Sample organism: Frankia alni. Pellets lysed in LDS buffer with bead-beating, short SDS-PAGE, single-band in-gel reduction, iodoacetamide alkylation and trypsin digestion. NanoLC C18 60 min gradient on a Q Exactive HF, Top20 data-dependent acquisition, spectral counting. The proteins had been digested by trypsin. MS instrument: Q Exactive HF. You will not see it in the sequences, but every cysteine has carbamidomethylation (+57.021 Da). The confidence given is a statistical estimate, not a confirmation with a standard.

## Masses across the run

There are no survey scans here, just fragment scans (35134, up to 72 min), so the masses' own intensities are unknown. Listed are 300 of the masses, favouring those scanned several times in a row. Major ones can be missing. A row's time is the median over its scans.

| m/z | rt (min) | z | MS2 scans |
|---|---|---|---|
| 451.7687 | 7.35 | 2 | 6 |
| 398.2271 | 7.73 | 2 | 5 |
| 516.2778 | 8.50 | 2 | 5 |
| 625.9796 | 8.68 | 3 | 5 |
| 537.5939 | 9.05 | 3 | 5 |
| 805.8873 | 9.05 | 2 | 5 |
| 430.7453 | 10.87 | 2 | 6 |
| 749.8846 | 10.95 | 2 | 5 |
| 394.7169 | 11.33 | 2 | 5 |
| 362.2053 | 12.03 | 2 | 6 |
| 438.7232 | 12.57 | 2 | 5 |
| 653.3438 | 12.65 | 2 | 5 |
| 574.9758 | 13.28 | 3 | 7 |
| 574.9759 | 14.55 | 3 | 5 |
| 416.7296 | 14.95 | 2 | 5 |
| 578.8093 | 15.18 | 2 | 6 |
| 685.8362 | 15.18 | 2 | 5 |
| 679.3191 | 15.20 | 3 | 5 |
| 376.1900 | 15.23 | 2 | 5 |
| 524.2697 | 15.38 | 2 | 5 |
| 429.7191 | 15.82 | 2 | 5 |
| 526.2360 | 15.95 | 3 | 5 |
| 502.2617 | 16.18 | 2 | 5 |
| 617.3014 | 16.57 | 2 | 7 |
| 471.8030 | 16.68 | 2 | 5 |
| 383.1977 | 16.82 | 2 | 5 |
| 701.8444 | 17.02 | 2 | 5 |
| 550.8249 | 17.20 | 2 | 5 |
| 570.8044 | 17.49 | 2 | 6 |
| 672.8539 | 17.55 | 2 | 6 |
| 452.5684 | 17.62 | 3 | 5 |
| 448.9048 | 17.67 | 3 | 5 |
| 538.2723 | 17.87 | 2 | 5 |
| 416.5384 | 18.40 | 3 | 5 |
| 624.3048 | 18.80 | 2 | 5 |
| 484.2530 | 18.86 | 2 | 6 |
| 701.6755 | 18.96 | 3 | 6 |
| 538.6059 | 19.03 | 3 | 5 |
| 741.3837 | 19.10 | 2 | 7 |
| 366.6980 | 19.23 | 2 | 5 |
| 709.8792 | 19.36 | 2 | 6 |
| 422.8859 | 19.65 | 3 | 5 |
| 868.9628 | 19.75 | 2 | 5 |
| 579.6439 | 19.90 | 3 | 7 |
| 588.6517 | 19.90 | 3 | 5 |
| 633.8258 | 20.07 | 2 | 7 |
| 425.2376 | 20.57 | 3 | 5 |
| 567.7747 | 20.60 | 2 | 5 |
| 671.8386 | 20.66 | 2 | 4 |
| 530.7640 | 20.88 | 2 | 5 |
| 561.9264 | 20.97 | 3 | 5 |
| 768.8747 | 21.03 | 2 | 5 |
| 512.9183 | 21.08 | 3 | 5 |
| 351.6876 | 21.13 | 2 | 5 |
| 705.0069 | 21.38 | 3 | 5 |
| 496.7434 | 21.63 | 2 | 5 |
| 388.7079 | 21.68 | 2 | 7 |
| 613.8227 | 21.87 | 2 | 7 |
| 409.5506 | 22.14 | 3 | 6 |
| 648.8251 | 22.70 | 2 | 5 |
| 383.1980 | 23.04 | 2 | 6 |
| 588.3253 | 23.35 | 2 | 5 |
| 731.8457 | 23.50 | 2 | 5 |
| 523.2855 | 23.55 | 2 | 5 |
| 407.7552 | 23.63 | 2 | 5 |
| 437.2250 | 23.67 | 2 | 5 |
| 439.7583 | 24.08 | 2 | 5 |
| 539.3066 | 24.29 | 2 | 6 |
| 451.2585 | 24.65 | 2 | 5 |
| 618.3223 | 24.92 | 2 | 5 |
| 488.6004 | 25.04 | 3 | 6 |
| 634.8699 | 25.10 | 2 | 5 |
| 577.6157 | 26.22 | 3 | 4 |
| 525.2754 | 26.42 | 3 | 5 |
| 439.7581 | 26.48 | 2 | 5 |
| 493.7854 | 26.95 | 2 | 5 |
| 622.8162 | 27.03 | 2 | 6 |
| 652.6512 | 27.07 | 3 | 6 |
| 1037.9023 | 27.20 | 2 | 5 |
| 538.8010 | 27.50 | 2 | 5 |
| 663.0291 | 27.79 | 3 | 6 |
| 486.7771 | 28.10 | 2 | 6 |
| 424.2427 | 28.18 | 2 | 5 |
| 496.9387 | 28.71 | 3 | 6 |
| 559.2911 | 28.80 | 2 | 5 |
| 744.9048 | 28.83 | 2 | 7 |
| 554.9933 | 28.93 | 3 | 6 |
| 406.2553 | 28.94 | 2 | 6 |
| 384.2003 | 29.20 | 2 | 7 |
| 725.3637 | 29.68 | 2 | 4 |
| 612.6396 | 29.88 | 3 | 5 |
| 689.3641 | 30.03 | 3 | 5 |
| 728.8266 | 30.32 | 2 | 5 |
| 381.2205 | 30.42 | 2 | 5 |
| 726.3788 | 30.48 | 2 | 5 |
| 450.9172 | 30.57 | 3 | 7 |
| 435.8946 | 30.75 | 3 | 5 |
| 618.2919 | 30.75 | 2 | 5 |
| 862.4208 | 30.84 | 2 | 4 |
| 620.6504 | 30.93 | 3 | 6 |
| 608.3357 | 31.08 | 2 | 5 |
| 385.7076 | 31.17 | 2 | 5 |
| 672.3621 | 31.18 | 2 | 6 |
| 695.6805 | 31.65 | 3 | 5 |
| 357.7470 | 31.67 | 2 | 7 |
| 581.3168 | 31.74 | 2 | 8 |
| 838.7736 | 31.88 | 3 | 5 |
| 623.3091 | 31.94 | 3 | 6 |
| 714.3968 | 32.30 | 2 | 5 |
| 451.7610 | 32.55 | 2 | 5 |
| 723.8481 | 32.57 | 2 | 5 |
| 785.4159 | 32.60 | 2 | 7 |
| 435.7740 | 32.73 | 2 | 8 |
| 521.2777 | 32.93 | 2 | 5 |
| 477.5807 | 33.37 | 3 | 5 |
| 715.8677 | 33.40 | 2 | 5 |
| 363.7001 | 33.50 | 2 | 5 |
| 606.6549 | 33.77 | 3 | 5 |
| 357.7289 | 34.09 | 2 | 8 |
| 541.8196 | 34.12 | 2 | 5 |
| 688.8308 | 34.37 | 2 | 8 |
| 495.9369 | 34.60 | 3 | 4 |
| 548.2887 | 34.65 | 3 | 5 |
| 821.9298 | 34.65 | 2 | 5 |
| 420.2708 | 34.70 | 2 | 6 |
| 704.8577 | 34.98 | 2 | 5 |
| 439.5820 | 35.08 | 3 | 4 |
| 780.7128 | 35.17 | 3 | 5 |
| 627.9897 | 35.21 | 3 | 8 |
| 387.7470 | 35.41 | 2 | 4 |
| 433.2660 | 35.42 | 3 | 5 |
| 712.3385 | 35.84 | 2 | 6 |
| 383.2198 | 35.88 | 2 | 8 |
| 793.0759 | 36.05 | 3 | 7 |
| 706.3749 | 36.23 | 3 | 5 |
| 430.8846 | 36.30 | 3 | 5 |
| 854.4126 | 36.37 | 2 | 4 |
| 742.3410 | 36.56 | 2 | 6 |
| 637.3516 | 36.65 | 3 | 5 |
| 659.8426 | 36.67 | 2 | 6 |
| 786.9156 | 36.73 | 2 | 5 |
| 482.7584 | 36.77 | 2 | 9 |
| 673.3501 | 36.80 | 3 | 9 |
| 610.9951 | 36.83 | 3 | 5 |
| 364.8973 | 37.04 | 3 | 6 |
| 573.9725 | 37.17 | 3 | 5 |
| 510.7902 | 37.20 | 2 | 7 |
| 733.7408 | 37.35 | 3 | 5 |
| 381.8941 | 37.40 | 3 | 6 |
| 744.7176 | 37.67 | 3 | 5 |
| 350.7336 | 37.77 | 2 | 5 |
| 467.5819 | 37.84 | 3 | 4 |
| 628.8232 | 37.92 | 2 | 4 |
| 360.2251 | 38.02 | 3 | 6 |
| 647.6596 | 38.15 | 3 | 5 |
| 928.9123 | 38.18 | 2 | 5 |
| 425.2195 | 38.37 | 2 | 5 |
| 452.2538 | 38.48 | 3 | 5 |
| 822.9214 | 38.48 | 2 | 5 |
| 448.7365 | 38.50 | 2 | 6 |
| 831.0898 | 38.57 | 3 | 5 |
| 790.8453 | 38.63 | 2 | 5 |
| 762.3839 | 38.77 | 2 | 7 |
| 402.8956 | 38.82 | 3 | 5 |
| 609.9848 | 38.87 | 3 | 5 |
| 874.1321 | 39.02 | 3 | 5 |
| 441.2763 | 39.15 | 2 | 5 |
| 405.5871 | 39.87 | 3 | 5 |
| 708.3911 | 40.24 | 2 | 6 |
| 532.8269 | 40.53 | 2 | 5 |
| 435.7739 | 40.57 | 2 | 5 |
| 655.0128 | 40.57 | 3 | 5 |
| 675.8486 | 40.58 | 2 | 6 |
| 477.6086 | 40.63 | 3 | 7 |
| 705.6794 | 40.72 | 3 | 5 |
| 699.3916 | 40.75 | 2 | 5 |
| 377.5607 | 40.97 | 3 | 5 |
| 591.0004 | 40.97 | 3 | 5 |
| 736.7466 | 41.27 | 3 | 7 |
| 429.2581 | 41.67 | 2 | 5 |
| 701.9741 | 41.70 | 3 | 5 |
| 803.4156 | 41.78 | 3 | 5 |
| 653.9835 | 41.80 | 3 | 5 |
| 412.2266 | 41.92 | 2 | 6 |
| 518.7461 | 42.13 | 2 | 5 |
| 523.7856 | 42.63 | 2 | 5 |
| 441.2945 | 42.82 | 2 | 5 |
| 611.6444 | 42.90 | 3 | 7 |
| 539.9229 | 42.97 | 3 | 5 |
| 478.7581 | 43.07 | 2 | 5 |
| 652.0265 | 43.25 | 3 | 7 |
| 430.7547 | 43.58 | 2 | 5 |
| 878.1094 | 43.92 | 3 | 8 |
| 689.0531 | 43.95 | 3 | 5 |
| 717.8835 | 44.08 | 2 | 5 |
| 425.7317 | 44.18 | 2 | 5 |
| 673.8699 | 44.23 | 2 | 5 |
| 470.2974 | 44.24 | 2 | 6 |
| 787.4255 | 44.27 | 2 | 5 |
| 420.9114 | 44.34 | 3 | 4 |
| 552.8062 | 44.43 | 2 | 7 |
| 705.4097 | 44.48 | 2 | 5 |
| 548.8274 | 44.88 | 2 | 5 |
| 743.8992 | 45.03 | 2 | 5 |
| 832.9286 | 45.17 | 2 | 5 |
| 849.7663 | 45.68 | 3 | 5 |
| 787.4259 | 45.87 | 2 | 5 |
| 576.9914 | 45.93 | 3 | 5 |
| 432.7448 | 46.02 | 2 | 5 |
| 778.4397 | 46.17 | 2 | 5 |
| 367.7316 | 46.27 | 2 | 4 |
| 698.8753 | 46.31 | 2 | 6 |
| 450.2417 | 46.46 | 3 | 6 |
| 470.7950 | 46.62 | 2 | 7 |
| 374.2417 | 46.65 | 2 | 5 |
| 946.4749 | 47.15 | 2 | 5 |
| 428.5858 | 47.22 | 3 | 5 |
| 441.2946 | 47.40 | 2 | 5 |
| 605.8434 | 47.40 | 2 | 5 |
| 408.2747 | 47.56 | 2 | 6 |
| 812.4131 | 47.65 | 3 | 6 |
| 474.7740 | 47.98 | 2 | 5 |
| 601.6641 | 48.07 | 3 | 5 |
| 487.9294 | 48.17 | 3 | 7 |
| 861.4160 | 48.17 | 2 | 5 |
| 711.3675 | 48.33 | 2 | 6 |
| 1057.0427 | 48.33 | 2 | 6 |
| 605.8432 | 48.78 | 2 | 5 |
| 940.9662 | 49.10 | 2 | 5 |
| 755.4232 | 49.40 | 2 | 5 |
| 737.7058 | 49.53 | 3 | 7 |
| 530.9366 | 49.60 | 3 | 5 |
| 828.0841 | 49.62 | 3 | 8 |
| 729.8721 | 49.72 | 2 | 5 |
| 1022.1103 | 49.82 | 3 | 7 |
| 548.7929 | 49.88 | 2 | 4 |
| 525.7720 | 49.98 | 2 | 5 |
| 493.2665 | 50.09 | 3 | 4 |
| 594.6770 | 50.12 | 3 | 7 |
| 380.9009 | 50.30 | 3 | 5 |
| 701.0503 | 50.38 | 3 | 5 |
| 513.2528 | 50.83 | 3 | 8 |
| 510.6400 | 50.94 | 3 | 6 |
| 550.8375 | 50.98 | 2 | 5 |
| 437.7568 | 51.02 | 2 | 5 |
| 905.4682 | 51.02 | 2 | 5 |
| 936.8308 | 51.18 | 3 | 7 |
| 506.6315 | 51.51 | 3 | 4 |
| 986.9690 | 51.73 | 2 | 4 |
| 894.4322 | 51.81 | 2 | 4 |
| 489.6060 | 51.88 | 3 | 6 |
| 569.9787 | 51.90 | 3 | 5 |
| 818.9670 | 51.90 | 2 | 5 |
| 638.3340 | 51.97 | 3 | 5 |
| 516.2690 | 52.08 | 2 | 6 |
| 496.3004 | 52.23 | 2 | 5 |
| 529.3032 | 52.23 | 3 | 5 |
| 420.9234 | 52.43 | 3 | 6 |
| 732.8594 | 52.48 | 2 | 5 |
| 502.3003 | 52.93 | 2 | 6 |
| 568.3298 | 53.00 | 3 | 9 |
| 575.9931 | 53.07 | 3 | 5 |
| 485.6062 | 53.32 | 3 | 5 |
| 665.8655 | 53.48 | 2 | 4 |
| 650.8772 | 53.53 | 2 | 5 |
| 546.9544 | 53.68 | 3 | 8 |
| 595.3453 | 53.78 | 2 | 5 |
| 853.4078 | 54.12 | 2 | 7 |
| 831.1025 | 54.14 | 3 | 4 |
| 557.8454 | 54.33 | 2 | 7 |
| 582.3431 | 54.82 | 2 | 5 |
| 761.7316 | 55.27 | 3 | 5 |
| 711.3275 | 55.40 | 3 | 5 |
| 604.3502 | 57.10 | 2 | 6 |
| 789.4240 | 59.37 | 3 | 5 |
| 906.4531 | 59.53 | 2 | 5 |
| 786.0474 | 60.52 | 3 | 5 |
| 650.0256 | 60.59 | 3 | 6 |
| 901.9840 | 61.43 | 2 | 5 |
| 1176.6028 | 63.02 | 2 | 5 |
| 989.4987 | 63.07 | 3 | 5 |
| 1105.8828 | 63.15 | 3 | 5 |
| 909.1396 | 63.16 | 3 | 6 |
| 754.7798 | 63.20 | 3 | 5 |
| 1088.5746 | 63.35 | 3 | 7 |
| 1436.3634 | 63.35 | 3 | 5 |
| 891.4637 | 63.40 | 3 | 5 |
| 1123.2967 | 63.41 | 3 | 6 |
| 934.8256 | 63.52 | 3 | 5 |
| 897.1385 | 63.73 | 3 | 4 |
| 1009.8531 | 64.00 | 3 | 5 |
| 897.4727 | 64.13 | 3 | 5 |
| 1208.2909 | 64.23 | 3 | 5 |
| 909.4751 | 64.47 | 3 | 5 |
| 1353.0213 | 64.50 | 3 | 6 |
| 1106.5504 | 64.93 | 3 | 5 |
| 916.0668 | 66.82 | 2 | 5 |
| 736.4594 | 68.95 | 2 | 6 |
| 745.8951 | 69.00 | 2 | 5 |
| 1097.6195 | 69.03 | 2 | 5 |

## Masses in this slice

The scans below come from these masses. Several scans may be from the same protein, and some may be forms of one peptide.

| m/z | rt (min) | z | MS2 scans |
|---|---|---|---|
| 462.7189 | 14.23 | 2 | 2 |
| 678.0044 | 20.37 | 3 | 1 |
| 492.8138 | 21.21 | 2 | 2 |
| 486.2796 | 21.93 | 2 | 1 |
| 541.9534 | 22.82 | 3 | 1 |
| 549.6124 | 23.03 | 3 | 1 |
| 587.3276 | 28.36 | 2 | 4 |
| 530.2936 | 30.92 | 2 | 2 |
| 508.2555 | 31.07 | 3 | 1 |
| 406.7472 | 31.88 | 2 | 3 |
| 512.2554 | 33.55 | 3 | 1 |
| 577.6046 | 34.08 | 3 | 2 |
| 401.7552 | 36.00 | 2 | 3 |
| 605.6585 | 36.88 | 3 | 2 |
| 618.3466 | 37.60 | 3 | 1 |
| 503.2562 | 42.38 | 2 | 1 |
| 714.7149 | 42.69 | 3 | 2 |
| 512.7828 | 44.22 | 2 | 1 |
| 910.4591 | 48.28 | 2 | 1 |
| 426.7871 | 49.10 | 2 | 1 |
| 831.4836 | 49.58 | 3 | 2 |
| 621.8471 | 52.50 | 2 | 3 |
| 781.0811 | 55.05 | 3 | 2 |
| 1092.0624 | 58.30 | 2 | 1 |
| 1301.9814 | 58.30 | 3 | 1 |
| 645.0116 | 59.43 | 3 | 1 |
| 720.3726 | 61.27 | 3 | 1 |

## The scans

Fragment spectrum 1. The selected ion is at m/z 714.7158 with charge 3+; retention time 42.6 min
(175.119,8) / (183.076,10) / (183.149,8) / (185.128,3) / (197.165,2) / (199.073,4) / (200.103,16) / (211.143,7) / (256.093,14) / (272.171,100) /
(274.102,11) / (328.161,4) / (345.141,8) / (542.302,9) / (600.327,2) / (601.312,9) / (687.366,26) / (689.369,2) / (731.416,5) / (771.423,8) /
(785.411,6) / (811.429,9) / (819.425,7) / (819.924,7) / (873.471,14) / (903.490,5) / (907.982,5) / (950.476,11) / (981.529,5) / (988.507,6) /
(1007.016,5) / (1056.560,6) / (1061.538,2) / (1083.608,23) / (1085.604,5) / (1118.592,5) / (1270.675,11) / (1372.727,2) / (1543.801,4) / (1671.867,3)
Interpretation: AQQTATPIAAAHGLPVEVDPR
Chance of being right: 90%
Close rivals: none
Protein: Probable phosphoglycerate mutase (Phosphoglyceromutase) (PGAM) (FRAAL0998, Q0RS02)
Interpreted peaks:
175.119 → y1 +R
272.171 → y2 +P
981.529 → y9
1118.592 → y10 +H
771.423 → y15^2+
907.982 → y18^2+ +TAT
200.103 → b2 +AQ
328.161 → b3 +Q
811.429 → b8
183.076 → b2-NH3
819.924 → b17-H2O^2+
183.149 → PI-CO internal
185.128 → IA internal
211.143 → PI internal
Likely interfering peptide: DTGAPISVPVGDATK, 2+, precursor 714.37. Ions: b3 274.102, b4 345.141, y7 687.366, y9 873.471, y11 1083.608

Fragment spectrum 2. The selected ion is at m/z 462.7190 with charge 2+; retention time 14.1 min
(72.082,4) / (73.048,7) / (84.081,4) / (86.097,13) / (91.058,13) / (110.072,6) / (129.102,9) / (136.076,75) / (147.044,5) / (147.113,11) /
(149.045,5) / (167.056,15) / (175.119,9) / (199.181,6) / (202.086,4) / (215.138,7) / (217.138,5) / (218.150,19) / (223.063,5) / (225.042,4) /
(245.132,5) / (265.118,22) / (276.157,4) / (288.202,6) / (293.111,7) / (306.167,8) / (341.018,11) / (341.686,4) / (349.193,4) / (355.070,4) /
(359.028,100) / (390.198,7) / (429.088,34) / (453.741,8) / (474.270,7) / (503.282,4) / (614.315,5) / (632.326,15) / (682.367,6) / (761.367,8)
Interpretation: YEEINEK
Chance of being right: 99%
Close rivals: none
Protein: Energy-dependent translational throttle protein EttA (ettA, Q0RPN7)
Interpreted peaks:
147.113 → y1 +K
276.157 → y2 +E
390.198 → y3 +N
503.282 → y4 +I
632.326 → y5 +E
761.367 → y6 +E
293.111 → b2 +YE
129.102 → y1-H2O
614.315 → y5-H2O
265.118 → a2
84.081 → immonium K-NH3
86.097 → immonium L/I
136.076 → immonium Y

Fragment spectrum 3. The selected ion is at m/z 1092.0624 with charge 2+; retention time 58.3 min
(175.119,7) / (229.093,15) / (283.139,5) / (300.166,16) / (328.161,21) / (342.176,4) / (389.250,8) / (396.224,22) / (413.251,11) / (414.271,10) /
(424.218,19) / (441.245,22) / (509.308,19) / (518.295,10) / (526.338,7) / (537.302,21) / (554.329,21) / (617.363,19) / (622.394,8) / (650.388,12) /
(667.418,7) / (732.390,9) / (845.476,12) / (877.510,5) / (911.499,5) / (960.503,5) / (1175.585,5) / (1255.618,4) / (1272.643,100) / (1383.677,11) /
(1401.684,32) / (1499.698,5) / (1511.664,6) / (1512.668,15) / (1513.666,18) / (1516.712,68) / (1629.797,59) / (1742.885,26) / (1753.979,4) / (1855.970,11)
Interpretation: GGNVLLLDEPTNDLDVETLR
Chance of being right: 99%
Close rivals: none
Protein: Energy-dependent translational throttle protein EttA (ettA, Q0RPN7)
Interpreted peaks:
175.119 → y1 +R
389.250 → y3 +TL
518.295 → y4 +E
617.363 → y5 +V
732.390 → y6 +D
845.476 → y7 +L
960.503 → y8 +D
1175.585 → y10 +TN
1272.643 → y11 +P
1401.684 → y12 +E
1516.712 → y13 +D
1629.797 → y14 +L
1742.885 → y15 +L
1855.970 → y16 +L
229.093 → b3 +GGN
328.161 → b4 +V
441.245 → b5 +L
554.329 → b6 +L
667.418 → b7 +L
1255.618 → y11-NH3
1383.677 → y12-H2O
1499.698 → y13-NH3
424.218 → b5-NH3
537.302 → b6-NH3
650.388 → b7-NH3
300.166 → a4
413.251 → a5
526.338 → a6

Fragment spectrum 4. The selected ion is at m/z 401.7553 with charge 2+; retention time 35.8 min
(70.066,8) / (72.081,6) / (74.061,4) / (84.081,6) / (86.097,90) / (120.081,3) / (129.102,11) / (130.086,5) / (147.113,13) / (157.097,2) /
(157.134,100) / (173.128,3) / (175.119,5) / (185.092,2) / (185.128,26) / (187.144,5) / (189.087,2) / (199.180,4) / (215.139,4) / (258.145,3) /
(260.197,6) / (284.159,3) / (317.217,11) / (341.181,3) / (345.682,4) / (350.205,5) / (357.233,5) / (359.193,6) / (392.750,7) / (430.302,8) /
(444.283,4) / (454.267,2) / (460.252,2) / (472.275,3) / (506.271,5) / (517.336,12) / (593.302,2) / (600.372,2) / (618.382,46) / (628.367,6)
Interpretation: ALTSLGLK
Chance of being right: 99%
Close rivals: none
Protein: Large ribosomal subunit protein bL12 (rplL, Q0RRT2)
Interpreted peaks:
147.113 → y1 +K
260.197 → y2 +L
317.217 → y3 +G
430.302 → y4 +L
517.336 → y5 +S
618.382 → y6 +T
185.128 → b2 +AL
129.102 → y1-H2O
130.086 → y1-NH3
600.372 → y6-H2O
357.233 → y7-H2O^2+
157.134 → a2
392.750 → prec-H2O^2+
187.144 → LT-CO internal
189.087 → TS internal
215.139 → LT internal
258.145 → SLG internal
359.193 → TSLG internal
74.061 → immonium T
84.081 → immonium K-NH3
86.097 → immonium L/I

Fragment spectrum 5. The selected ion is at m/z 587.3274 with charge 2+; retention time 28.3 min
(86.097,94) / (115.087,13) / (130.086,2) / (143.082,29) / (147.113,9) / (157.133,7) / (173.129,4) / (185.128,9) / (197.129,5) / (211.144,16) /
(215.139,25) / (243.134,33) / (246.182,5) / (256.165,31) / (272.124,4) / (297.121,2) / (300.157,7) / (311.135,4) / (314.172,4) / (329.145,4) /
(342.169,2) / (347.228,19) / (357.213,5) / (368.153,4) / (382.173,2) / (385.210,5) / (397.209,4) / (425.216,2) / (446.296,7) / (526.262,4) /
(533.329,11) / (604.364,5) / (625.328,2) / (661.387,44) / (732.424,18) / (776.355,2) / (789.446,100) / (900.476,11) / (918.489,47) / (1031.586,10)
Interpretation: AALEGAGASVTVK
Chance of being right: 99%
Close rivals: none
Protein: Large ribosomal subunit protein bL12 (rplL, Q0RRT2)
Interpreted peaks:
147.113 → y1 +K
246.182 → y2 +V
347.228 → y3 +T
446.296 → y4 +V
533.329 → y5 +S
604.364 → y6 +A
661.387 → y7 +G
732.424 → y8 +A
789.446 → y9 +G
918.489 → y10 +E
143.082 → b2 +AA
256.165 → b3 +L
385.210 → b4 +E
130.086 → y1-NH3
900.476 → y10-H2O
115.087 → a2
357.213 → a4
157.133 → AL-CO internal
185.128 → AL internal
215.139 → LE-CO internal
243.134 → LE internal
300.157 → LEG internal
314.172 → ALE internal
86.097 → immonium L/I

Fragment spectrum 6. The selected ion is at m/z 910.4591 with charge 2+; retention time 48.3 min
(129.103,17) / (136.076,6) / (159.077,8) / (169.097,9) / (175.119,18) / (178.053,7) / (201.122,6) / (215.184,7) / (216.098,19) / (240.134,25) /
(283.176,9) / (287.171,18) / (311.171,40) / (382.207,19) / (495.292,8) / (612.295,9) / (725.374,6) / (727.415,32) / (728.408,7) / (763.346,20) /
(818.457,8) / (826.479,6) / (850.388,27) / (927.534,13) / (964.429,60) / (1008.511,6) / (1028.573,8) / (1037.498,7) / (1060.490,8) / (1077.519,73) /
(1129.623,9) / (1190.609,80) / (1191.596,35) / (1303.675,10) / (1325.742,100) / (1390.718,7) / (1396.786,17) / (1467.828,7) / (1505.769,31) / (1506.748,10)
Interpretation: SAGVDSIILNSSGEVSER
Chance of being right: 99%
Close rivals: none
Protein: Branched-chain amino acid transport system substrate-binding protein (FRAAL3365, Q0RKE9)
Interpreted peaks:
175.119 → y1 +R
763.346 → y7
850.388 → y8 +S
964.429 → y9 +N
1077.519 → y10 +L
1190.609 → y11 +I
1303.675 → y12 +I
1390.718 → y13 +S
1505.769 → y14 +D
159.077 → b2 +SA
216.098 → b3 +G
1060.490 → y10-NH3
612.295 → b7-H2O
725.374 → b8-H2O
201.122 → SI internal

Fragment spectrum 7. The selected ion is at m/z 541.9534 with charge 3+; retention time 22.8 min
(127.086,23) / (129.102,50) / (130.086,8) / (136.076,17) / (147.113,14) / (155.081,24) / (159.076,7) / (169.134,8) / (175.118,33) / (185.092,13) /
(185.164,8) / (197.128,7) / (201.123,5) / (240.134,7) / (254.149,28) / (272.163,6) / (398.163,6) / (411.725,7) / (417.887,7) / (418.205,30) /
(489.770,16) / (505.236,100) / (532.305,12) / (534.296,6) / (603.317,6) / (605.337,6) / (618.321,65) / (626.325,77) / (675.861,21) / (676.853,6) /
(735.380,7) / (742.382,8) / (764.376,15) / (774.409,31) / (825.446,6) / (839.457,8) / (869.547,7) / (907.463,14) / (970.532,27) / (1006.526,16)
Interpretation: GPDQQKPVGVLSGGER
Chance of being right: 99%
Close rivals: none
Protein: Energy-dependent translational throttle protein EttA (ettA, Q0RPN7)
Interpreted peaks:
175.118 → y1 +R
418.205 → y4 +GGE
505.236 → y5 +S
618.321 → y6 +L
774.409 → y8 +GV
970.532 → y10 +PV
155.081 → b2 +GP
398.163 → b4 +DQ
907.463 → b9
1006.526 → b10 +V
605.337 → y12-NH3^2+
127.086 → a2
169.134 → PV-CO internal
197.128 → PV internal
201.123 → LS internal
254.149 → PVG internal

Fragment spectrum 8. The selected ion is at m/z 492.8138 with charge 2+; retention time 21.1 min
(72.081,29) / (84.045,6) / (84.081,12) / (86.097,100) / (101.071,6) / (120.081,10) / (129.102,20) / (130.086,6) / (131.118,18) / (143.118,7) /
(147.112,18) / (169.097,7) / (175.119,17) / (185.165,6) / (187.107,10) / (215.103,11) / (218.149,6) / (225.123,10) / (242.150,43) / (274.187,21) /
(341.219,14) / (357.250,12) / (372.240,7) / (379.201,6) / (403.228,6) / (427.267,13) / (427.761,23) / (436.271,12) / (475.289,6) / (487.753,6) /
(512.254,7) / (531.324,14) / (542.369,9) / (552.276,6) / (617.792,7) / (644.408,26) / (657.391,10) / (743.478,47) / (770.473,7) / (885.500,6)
Interpretation: IQVIKEVR
Chance of being right: 99%
Close rivals: none
Protein: Large ribosomal subunit protein bL12 (rplL, Q0RRT2)
Interpreted peaks:
175.119 → y1 +R
274.187 → y2 +V
403.228 → y3 +E
531.324 → y4 +K
644.408 → y5 +I
743.478 → y6 +V
372.240 → y6^2+
436.271 → y7^2+ +Q
242.150 → b2 +IQ
341.219 → b3 +V
427.267 → y7-H2O^2+
427.761 → y7-NH3^2+
225.123 → b2-NH3
72.081 → immonium V
84.045 → immonium E-H2O
84.081 → immonium K-NH3
86.097 → immonium L/I
101.071 → immonium Q

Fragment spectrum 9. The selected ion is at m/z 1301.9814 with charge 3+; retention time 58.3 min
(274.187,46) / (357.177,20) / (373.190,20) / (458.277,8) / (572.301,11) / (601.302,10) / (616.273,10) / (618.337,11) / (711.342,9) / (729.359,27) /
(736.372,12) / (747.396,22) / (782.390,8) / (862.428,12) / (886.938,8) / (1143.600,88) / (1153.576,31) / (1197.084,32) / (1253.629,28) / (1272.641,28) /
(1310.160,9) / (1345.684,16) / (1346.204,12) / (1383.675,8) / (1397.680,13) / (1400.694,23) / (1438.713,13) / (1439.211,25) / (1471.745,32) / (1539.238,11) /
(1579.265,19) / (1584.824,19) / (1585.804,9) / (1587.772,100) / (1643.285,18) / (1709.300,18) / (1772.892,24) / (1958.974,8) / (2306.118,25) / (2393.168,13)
Interpretation: IMAGLDQPSNGEAILSPSYSVGMLAQEPALDETKDVR picked at isotope +1
Chance of being right: 99%
Close rivals: none
Protein: Energy-dependent translational throttle protein EttA (ettA, Q0RPN7)
Interpreted peaks:
274.187 → y2 +VR
747.396 → y6
862.428 → y7 +D
1143.600 → y10 +PAL
572.301 → y10^2+
1272.641 → y11 +E
1400.694 → y12 +Q
1471.745 → y13 +A
736.372 → y13^2+
1584.824 → y14 +L
1772.892 → y16 +GM
886.938 → y16^2+
1958.974 → y18 +SV
2306.118 → y21 +PSY
1153.576 → y21^2+
2393.168 → y22 +S
1197.084 → y22^2+
1253.629 → y23^2+ +L
1310.160 → y24^2+ +I
1345.684 → y25^2+ +A
1438.713 → y27^2+ +GE
1539.238 → y29^2+ +SN
1587.772 → y30^2+ +P
1709.300 → y32^2+ +DQ
373.190 → b4
601.302 → b6 +LD
729.359 → b7 +Q
1397.680 → b14
1383.675 → y12-NH3
1579.265 → y30-NH3^2+
1643.285 → y31-NH3^2+
711.342 → b7-H2O
357.177 → LDQ internal
1439.211 → y27^2+ 13C

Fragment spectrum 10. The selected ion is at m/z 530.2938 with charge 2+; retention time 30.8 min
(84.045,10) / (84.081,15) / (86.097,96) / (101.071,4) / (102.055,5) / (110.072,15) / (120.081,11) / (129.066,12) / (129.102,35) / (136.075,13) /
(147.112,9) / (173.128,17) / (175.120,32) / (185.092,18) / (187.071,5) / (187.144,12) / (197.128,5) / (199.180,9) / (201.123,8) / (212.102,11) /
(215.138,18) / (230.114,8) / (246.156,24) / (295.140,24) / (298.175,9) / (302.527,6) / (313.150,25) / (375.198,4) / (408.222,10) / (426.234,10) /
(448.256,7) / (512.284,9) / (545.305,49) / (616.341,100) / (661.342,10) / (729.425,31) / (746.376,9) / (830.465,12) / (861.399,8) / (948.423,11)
Interpretation: GATTIAGIEAR
Chance of being right: 99%
Close rivals: none
Protein: Adenine phosphoribosyltransferase (apt, Q0RNU1)
Interpreted peaks:
175.120 → y1 +R
246.156 → y2 +A
375.198 → y3 +E
545.305 → y5 +GI
616.341 → y6 +A
729.425 → y7 +I
830.465 → y8 +T
129.066 → b2 +GA
230.114 → b3 +T
212.102 → b3-H2O
313.150 → b4-H2O
426.234 → b5-H2O
101.071 → a2
187.144 → TI-CO internal
197.128 → TI-H2O internal
215.138 → TI internal
84.045 → immonium E-H2O
86.097 → immonium L/I
102.055 → immonium E

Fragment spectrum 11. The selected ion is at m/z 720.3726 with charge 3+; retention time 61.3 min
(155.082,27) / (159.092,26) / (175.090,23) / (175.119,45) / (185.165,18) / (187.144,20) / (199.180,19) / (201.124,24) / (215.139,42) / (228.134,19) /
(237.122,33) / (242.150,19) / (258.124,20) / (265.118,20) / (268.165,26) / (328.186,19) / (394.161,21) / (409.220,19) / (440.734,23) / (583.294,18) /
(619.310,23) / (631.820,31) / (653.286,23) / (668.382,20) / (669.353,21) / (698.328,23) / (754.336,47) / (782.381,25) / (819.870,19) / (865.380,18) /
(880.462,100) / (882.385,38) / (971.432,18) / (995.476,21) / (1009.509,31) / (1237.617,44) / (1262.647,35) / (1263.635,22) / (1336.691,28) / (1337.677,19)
Interpretation: TYELQFIPGLLQTEDYAR picked at isotope +2
Chance of being right: 99%
Close rivals: none
Protein: HTH cro/C1-type domain-containing protein (FRAAL5620, Q0RE59)
Interpreted peaks:
175.119 → y1 +R
409.220 → y3 +YA
653.286 → y5 +ED
754.336 → y6 +T
882.385 → y7 +Q
995.476 → y8 +L
583.294 → y10^2+ +GL
1262.647 → y11 +P
631.820 → y11^2+
265.118 → b2 +TY
394.161 → b3 +E
782.381 → b6 +LQF
865.380 → y7-NH3
237.122 → a2
268.165 → IPG internal

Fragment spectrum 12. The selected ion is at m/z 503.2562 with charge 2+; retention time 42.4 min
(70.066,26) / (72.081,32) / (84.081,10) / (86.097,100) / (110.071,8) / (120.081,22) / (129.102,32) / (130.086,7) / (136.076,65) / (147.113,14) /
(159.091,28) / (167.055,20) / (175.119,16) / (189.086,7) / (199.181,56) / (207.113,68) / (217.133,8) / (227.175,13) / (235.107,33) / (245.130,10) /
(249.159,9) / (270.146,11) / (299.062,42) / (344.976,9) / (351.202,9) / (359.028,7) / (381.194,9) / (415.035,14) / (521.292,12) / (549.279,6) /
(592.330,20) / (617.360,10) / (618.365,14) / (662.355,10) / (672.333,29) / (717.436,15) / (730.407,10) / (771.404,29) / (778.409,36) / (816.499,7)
Interpretation: AYVSSFGFK
Chance of being right: 99%
Close rivals: none
Protein: Energy-dependent translational throttle protein EttA (ettA, Q0RPN7)
Interpreted peaks:
147.113 → y1 +K
351.202 → y3 +GF
672.333 → y6 +SSF
771.404 → y7 +V
235.107 → b2 +AY
129.102 → y1-H2O
130.086 → y1-NH3
207.113 → a2
72.081 → immonium V
84.081 → immonium K-NH3
120.081 → immonium F
136.076 → immonium Y

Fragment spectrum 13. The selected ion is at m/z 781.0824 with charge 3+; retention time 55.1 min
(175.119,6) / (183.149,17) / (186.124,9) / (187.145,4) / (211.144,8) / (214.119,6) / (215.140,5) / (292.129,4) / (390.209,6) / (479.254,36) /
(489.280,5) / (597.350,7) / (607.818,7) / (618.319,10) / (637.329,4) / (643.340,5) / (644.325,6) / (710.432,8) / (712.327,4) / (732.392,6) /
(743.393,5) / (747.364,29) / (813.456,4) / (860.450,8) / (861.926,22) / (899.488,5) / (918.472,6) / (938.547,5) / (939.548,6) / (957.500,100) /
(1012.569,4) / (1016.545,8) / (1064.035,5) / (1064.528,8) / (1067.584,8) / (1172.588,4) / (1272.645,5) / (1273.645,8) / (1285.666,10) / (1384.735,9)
Interpretation: RGGNVLLLDEPTNDLDVETLR picked at isotope +2
Chance of being right: 90%
Close rivals: none
Protein: Energy-dependent translational throttle protein EttA (ettA, Q0RPN7)
Interpreted peaks:
175.119 → y1 +R
732.392 → y6
1272.645 → y11
597.350 → b6
710.432 → b7 +L
938.547 → b9 +LD
1067.584 → b10 +E
861.926 → b16^2+
186.124 → y3-H2O^2+
939.548 → b9 13C
1273.645 → y11 13C

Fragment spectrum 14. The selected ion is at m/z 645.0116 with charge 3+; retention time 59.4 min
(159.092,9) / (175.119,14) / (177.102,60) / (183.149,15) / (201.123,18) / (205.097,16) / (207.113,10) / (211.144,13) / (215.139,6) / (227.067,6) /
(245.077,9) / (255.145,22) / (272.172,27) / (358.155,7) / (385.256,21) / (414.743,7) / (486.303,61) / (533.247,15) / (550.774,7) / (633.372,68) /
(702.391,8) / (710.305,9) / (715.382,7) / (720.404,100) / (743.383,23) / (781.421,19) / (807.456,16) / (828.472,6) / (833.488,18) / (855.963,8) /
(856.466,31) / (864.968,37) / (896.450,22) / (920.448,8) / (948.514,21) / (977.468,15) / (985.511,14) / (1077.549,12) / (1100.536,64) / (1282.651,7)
Interpretation: GFDGRPLIEDLSFTLPR
Chance of being right: 99%
Close rivals: none
Protein: Energy-dependent translational throttle protein EttA (ettA, Q0RPN7)
Interpreted peaks:
175.119 → y1 +R
272.172 → y2 +P
385.256 → y3 +L
486.303 → y4 +T
633.372 → y5 +F
720.404 → y6 +S
833.488 → y7 +L
948.514 → y8 +D
1077.549 → y9 +E
807.456 → y14^2+
864.968 → y15^2+ +D
205.097 → b2 +GF
533.247 → b5 +DGR
743.383 → b7 +PL
856.466 → b8 +I
985.511 → b9 +E
1100.536 → b10 +D
550.774 → b10^2+
255.145 → y2-NH3
702.391 → y6-H2O
855.963 → y15-H2O^2+
1282.651 → b12-H2O
177.102 → a2
828.472 → a8
183.149 → PL-CO internal
201.123 → LS internal
211.144 → PL internal
215.139 → TL internal
227.067 → ED-H2O internal
245.077 → ED internal

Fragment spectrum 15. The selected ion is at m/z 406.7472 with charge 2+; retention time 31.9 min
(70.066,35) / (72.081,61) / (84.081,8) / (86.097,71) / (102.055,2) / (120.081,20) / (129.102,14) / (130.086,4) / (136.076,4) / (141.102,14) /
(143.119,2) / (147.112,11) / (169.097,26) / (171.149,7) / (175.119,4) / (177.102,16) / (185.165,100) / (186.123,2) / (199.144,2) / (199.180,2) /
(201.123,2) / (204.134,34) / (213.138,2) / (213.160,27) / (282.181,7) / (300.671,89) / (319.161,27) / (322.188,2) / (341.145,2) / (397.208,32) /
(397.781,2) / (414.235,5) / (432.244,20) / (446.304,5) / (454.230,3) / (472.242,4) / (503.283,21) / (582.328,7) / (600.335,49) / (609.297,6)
Interpretation: none found

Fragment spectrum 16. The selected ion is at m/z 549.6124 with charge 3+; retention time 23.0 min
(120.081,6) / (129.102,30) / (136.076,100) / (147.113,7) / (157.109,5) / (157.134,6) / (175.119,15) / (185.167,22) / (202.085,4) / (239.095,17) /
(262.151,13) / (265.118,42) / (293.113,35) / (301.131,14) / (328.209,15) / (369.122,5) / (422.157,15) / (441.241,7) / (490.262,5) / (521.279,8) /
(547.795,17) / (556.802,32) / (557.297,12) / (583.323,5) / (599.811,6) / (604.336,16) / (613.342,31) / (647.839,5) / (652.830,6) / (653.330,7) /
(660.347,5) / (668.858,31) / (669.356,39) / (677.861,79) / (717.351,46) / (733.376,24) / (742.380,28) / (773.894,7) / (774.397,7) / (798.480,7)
Interpretation: YEELAAEADRARPR
Chance of being right: 99%
Close rivals: none
Protein: Energy-dependent translational throttle protein EttA (ettA, Q0RPN7)
Interpreted peaks:
175.119 → y1 +R
328.209 → y5^2+
521.279 → y9^2+
556.802 → y10^2+ +A
613.342 → y11^2+ +L
677.861 → y12^2+ +E
742.380 → y13^2+ +E
293.113 → b2 +YE
422.157 → b3 +E
157.109 → y1-H2O
547.795 → y10-H2O^2+
604.336 → y11-H2O^2+
668.858 → y12-H2O^2+
669.356 → y12-NH3^2+
733.376 → y13-H2O^2+
265.118 → a2
136.076 → immonium Y

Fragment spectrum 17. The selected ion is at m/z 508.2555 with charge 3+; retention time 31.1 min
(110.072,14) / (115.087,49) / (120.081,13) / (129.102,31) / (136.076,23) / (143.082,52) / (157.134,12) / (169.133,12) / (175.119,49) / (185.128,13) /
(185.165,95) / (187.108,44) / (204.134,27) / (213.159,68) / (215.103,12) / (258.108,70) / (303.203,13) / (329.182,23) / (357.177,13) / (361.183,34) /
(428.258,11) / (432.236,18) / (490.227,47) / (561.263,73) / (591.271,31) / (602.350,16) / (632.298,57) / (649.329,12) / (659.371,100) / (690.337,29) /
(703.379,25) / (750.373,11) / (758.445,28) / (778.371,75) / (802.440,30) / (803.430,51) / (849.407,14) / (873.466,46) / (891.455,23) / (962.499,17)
Interpretation: LSRYEELAAEADR
Chance of being right: 99%
Close rivals: none
Protein: Energy-dependent translational throttle protein EttA (ettA, Q0RPN7)
Interpreted peaks:
175.119 → y1 +R
361.183 → y3 +AD
490.227 → y4 +E
561.263 → y5 +A
632.298 → y6 +A
649.329 → b5
778.371 → b6 +E
891.455 → b7 +L
962.499 → b8 +A
750.373 → a6
136.076 → immonium Y

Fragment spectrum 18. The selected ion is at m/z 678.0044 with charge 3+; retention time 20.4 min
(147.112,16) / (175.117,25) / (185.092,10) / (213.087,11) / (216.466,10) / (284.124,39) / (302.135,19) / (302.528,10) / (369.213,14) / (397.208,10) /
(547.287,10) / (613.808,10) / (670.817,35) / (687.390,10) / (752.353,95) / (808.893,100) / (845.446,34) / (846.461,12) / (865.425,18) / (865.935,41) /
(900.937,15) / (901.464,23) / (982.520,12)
Interpretation: unassigned

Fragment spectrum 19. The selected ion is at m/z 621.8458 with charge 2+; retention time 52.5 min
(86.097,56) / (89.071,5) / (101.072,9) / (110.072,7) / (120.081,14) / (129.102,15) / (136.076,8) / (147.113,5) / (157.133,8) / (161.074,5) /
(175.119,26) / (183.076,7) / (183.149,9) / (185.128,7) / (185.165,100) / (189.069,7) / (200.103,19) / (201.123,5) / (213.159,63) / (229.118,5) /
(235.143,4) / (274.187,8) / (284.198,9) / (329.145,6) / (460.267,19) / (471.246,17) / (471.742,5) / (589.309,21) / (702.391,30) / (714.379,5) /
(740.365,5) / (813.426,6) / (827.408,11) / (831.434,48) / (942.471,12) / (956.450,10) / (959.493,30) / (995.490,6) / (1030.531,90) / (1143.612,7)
Interpretation: VLAQELEWVR
Chance of being right: 99%
Close rivals: none
Protein: Energy-dependent translational throttle protein EttA (ettA, Q0RPN7)
Interpreted peaks:
175.119 → y1 +R
274.187 → y2 +V
460.267 → y3 +W
589.309 → y4 +E
702.391 → y5 +L
831.434 → y6 +E
959.493 → y7 +Q
1030.531 → y8 +A
1143.612 → y9 +L
213.159 → b2 +VL
284.198 → b3 +A
813.426 → y6-H2O
942.471 → y7-NH3
471.246 → y7-H2O^2+
471.742 → y7-NH3^2+
185.165 → a2
157.133 → LA-CO internal
185.128 → LA internal
200.103 → AQ internal
329.145 → AQE internal
86.097 → immonium L/I
101.072 → immonium Q

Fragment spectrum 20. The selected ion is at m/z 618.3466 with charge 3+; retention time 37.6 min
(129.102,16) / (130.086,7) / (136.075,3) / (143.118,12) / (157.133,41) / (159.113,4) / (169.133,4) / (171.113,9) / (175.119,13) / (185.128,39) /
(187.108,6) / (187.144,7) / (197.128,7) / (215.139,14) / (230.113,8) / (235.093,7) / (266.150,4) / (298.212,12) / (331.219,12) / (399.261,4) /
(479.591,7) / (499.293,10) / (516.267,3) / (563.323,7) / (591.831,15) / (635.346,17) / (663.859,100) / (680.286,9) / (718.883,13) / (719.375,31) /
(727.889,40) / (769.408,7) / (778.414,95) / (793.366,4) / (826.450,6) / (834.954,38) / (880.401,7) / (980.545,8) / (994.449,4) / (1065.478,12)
Interpretation: AIITQGSGGAPVEVIERR
Chance of being right: 99%
Close rivals: none
Protein: HTH cro/C1-type domain-containing protein (FRAAL5620, Q0RE59)
Interpreted peaks:
175.119 → y1 +R
331.219 → y2 +R
499.293 → y8^2+
563.323 → y10^2+ +GA
591.831 → y11^2+ +G
635.346 → y12^2+ +S
663.859 → y13^2+ +G
727.889 → y14^2+ +Q
778.414 → y15^2+ +T
834.954 → y16^2+ +I
185.128 → b2 +AI
298.212 → b3 +I
399.261 → b4 +T
980.545 → y8-NH3
718.883 → y14-H2O^2+
719.375 → y14-NH3^2+
769.408 → y15-H2O^2+
157.133 → a2
169.133 → PV-CO internal
187.144 → IT-CO internal
197.128 → PV internal
215.139 → IT internal
230.113 → TQ internal

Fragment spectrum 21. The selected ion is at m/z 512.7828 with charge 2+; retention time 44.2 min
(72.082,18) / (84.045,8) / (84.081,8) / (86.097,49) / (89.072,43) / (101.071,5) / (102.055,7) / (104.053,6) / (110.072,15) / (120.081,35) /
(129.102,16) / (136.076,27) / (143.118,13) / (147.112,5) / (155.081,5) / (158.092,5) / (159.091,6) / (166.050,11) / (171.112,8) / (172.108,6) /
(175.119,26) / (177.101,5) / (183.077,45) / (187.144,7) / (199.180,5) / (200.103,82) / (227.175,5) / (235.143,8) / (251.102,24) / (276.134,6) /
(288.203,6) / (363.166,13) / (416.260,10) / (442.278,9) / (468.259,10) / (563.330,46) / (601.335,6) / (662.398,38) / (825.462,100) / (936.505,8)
Interpretation: AQYVFQLR
Chance of being right: 99%
Close rivals: none
Protein: Energy-dependent translational throttle protein EttA (ettA, Q0RPN7)
Interpreted peaks:
175.119 → y1 +R
288.203 → y2 +L
416.260 → y3 +Q
563.330 → y4 +F
662.398 → y5 +V
825.462 → y6 +Y
200.103 → b2 +AQ
363.166 → b3 +Y
158.092 → y1-NH3
183.077 → b2-NH3
172.108 → a2
276.134 → FQ internal
72.082 → immonium V
84.045 → immonium Q-NH3
86.097 → immonium L/I
101.071 → immonium Q
120.081 → immonium F
136.076 → immonium Y

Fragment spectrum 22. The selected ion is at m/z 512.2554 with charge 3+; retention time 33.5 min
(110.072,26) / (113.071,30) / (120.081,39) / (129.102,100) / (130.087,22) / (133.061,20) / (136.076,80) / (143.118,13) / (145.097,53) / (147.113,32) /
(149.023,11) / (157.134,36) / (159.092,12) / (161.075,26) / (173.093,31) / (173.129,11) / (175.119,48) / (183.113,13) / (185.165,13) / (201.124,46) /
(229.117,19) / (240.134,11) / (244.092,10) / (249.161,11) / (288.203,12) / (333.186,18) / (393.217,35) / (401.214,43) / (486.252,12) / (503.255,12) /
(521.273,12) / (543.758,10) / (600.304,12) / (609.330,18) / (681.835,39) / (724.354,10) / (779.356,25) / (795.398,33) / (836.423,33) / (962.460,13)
Interpretation: TAYLDADIRDPER
Chance of being right: 50%
Close rivals: TAYLDADLRDPER, probability 50%
The sequence fits with Ile and with Leu.
Protein: Methyltransferase (FRAAL0399, Q0RTM4)
Interpreted peaks under the best match:
175.119 → y1 +R
401.214 → y3 +PE
393.217 → y6^2+ +IRD
486.252 → y8^2+ +AD
543.758 → y9^2+ +D
600.304 → y10^2+ +L
681.835 → y11^2+ +Y
173.093 → b2 +TA
145.097 → a2
136.076 → immonium Y

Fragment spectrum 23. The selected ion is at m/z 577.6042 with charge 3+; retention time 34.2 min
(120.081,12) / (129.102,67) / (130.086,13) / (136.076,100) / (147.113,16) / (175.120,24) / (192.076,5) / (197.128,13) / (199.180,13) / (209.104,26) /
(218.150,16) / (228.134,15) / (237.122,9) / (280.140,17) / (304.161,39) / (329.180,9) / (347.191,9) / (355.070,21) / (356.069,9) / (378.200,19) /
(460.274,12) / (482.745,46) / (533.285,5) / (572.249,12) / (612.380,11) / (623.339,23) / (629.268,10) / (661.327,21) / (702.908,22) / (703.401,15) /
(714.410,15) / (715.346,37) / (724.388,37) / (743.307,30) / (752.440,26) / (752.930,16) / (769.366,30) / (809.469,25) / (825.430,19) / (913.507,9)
Interpretation: AHAYEGNYTTYLEAK
Chance of being right: 99%
Close rivals: none
Protein: Energy-dependent translational throttle protein EttA (ettA, Q0RPN7)
Interpreted peaks:
147.113 → y1 +K
218.150 → y2 +A
347.191 → y3 +E
460.274 → y4 +L
623.339 → y5 +Y
724.388 → y6 +T
825.430 → y7 +T
209.104 → b2 +AH
280.140 → b3 +A
572.249 → b5 +YE
629.268 → b6 +G
743.307 → b7 +N
129.102 → y1-H2O
130.086 → y1-NH3
329.180 → y3-H2O
378.200 → TYL internal
136.076 → immonium Y

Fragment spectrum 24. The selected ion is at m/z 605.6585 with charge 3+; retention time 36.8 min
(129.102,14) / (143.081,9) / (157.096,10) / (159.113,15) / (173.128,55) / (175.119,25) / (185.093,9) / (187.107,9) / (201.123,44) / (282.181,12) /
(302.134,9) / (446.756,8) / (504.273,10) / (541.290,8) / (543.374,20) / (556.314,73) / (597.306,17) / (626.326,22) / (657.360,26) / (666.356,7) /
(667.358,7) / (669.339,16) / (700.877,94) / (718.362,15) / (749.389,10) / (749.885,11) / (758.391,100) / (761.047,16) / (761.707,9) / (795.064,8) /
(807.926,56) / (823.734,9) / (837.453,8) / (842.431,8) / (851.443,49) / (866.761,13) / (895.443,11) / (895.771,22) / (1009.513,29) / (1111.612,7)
Interpretation: LSVDSTTPASTPDVLRR
Chance of being right: 99%
Close rivals: none
Protein: HTH cro/C1-type domain-containing protein (FRAAL5620, Q0RE59)
Interpreted peaks:
175.119 → y1 +R
543.374 → y4 +VLR
1111.612 → y10
556.314 → y10^2+
657.360 → y12^2+ +TT
700.877 → y13^2+ +S
758.391 → y14^2+ +D
807.926 → y15^2+ +V
851.443 → y16^2+ +S
201.123 → b2 +LS
749.389 → y14-H2O^2+
749.885 → y14-NH3^2+
842.431 → y16-H2O^2+
282.181 → b3-H2O
173.128 → a2
159.113 → SV-CO internal
187.107 → SV internal
302.134 → SVD internal

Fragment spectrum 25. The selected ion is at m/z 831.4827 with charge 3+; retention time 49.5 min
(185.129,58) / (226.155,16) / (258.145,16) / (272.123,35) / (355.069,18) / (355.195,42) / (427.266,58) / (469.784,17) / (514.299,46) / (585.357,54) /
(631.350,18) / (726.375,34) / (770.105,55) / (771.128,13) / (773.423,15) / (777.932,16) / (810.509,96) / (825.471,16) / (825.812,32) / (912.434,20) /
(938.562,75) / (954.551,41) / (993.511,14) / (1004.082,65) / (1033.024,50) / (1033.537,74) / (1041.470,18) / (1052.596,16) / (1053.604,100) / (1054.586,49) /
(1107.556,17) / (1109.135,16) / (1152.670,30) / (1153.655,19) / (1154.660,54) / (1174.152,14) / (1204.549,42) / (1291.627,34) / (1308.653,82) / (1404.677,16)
Interpretation: ALTSLGLKEAKDLVDGAPKPVLEK
Chance of being right: 90%
Close rivals: none
Protein: Large ribosomal subunit protein bL12 (rplL, Q0RRT2)
Interpreted peaks:
585.357 → y5
810.509 → y7 +PK
938.562 → y9 +GA
469.784 → y9^2+
1053.604 → y10 +D
1152.670 → y11 +V
1004.082 → y19^2+
1154.660 → y22^2+ +TSL
770.105 → y22^3+
185.129 → b2 +AL
777.932 → b15^2+
954.551 → b19^2+
1052.596 → b21^2+ +PV
1109.135 → b22^2+ +L
258.145 → y2-H2O
355.195 → b4-H2O
825.471 → prec-H2O^3+
825.812 → prec-NH3^3+
226.155 → PK internal
272.123 → VDG internal

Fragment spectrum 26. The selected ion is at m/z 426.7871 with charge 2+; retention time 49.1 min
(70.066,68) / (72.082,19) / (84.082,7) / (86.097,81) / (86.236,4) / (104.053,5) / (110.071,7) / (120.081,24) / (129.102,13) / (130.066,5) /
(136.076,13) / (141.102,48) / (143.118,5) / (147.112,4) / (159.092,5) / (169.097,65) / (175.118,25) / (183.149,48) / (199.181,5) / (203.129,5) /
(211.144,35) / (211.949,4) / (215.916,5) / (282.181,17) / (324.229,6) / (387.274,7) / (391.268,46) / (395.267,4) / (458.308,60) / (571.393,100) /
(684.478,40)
Interpretation: APLLALVR
Chance of being right: 99%
Close rivals: none
Protein: HTH cro/C1-type domain-containing protein (FRAAL5620, Q0RE59)
Interpreted peaks:
175.118 → y1 +R
387.274 → y3 +LV
458.308 → y4 +A
571.393 → y5 +L
684.478 → y6 +L
391.268 → y7^2+ +P
169.097 → b2 +AP
282.181 → b3 +L
395.267 → b4 +L
141.102 → a2
183.149 → PL-CO internal
211.144 → PL internal
324.229 → PLL internal
70.066 → immonium P
72.082 → immonium V
86.097 → immonium L/I

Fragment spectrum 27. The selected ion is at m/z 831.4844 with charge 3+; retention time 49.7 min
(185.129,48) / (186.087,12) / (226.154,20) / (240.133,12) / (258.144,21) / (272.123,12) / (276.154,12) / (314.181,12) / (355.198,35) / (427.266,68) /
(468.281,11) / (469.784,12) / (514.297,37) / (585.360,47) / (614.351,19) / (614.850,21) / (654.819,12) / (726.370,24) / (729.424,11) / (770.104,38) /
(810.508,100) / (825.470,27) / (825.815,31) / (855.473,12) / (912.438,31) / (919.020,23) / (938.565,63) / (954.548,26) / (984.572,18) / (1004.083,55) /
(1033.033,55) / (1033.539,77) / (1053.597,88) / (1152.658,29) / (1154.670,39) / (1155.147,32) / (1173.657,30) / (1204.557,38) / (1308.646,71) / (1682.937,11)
The same precursor as scan 25 and at about the same time. The peaks in common include that scan's y7, y9, y9^2+, y10, y11, y19^2+, y22^2+ and y22^3+.
Interpretation: ALTSLGLKEAKDLVDGAPKPVLEK
Chance of being right: 99%
Close rivals: none
Protein: Large ribosomal subunit protein bL12 (rplL, Q0RRT2)
Interpreted peaks:
276.154 → y2 +EK
585.360 → y5 +PVL
810.508 → y7 +PK
938.565 → y9 +GA
469.784 → y9^2+
1053.597 → y10 +D
1152.658 → y11 +V
919.020 → y17^2+
1004.083 → y19^2+ +GL
1154.670 → y22^2+ +TSL
770.104 → y22^3+
185.129 → b2 +AL
984.572 → b10
614.351 → b12^2+ +KD
1682.937 → b17
954.548 → b19^2+ +PK
1173.657 → b23^2+
258.144 → y2-H2O
355.198 → b4-H2O
468.281 → b5-H2O
825.470 → prec-H2O^3+
825.815 → prec-NH3^3+
226.154 → PK internal
272.123 → VDG internal
614.850 → b12^2+ 13C

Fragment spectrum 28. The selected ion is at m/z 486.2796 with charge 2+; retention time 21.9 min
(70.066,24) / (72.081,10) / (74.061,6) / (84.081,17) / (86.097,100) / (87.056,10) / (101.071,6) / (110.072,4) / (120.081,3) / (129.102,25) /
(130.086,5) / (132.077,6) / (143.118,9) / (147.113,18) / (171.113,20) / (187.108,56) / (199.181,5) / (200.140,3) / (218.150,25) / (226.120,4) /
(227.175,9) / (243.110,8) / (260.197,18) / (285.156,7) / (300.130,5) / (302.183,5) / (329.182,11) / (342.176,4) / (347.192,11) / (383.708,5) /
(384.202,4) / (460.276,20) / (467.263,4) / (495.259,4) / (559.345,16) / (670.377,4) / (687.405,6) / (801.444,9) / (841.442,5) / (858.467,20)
Interpretation: LGNQVIEAK
Chance of being right: 99%
Close rivals: none
Protein: Energy-dependent translational throttle protein EttA (ettA, Q0RPN7)
Interpreted peaks:
147.113 → y1 +K
218.150 → y2 +A
347.192 → y3 +E
460.276 → y4 +I
559.345 → y5 +V
687.405 → y6 +Q
801.444 → y7 +N
858.467 → y8 +G
171.113 → b2 +LG
285.156 → b3 +N
129.102 → y1-H2O
130.086 → y1-NH3
200.140 → y2-H2O
329.182 → y3-H2O
670.377 → y6-NH3
841.442 → y8-NH3
495.259 → b5-NH3
143.118 → a2
243.110 → NQ internal
300.130 → GNQ internal
342.176 → NQV internal
72.081 → immonium V
84.081 → immonium K-NH3
86.097 → immonium L/I
87.056 → immonium N
101.071 → immonium Q

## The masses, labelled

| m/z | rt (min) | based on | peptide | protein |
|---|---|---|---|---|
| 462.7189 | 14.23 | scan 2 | YEEINEK | ettA |
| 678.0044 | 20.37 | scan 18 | unknown | - |
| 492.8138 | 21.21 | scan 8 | IQVIKEVR | rplL |
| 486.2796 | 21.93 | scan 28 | LGNQVIEAK | ettA |
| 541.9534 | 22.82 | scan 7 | GPDQQKPVGVLSGGER | ettA |
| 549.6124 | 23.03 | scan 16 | YEELAAEADRARPR | ettA |
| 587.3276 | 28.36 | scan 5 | AALEGAGASVTVK | rplL |
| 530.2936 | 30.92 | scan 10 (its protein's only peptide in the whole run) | GATTIAGIEAR | apt (rests on one peptide) |
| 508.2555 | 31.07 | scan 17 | LSRYEELAAEADR | ettA |
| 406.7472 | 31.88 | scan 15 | unknown | - |
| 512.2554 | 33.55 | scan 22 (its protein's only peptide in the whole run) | TAYLDADIRDPER (I or L uncertain) | Methyltransferase (Q0RTM4) (rests on one peptide) |
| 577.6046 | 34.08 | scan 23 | AHAYEGNYTTYLEAK | ettA |
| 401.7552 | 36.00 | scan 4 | ALTSLGLK | rplL |
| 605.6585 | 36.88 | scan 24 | LSVDSTTPASTPDVLRR | HTH cro/C1-type domain-containing protein (Q0RE59) |
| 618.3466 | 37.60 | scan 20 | AIITQGSGGAPVEVIERR | HTH cro/C1-type domain-containing protein (Q0RE59) |
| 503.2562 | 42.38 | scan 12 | AYVSSFGFK | ettA |
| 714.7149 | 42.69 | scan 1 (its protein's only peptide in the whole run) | AQQTATPIAAAHGLPVEVDPR | Probable phosphoglycerate mutase (Phosphoglyceromutase) (PGAM) (Q0RS02) (rests on one peptide) |
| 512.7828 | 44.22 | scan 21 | AQYVFQLR | ettA |
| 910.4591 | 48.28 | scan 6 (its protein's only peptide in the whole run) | SAGVDSIILNSSGEVSER | Branched-chain amino acid transport system substrate-binding protein (Q0RKE9) (rests on one peptide) |
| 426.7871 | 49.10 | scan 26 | APLLALVR | HTH cro/C1-type domain-containing protein (Q0RE59) |
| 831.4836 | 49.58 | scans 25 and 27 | ALTSLGLKEAKDLVDGAPKPVLEK | rplL |
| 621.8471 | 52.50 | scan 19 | VLAQELEWVR | ettA |
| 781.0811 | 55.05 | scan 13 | RGGNVLLLDEPTNDLDVETLR picked at isotope +2 | ettA |
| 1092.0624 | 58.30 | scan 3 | GGNVLLLDEPTNDLDVETLR | ettA |
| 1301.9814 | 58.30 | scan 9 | IMAGLDQPSNGEAILSPSYSVGMLAQEPALDETKDVR picked at isotope +1 | ettA |
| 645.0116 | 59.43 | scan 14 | GFDGRPLIEDLSFTLPR | ettA |
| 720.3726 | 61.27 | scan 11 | TYELQFIPGLLQTEDYAR picked at isotope +2 | HTH cro/C1-type domain-containing protein (Q0RE59) |

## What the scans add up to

- Scans 2, 3, 7, 9, 12, 13, 14, 16, 17, 19, 21, 23 and 28: 13 peptides of Energy-dependent translational throttle protein EttA (ettA, Q0RPN7). These scans cover residues 2-9, 50-86, 103-109, 236-250, 267-276, 290-306, 319-327, 332-348, 426-450 and 461-481 of its 560 residues.
- Scans 4, 5, 8, 25 and 27: 4 peptides of Large ribosomal subunit protein bL12 (rplL, Q0RRT2). These scans cover residues 76-107 and 118-130 of its 130 residues.
- Scans 11, 20, 24 and 26: 4 peptides of HTH cro/C1-type domain-containing protein (FRAAL5620, Q0RE59). These scans cover residues 66-73, 107-142 and 256-272 of its 277 residues.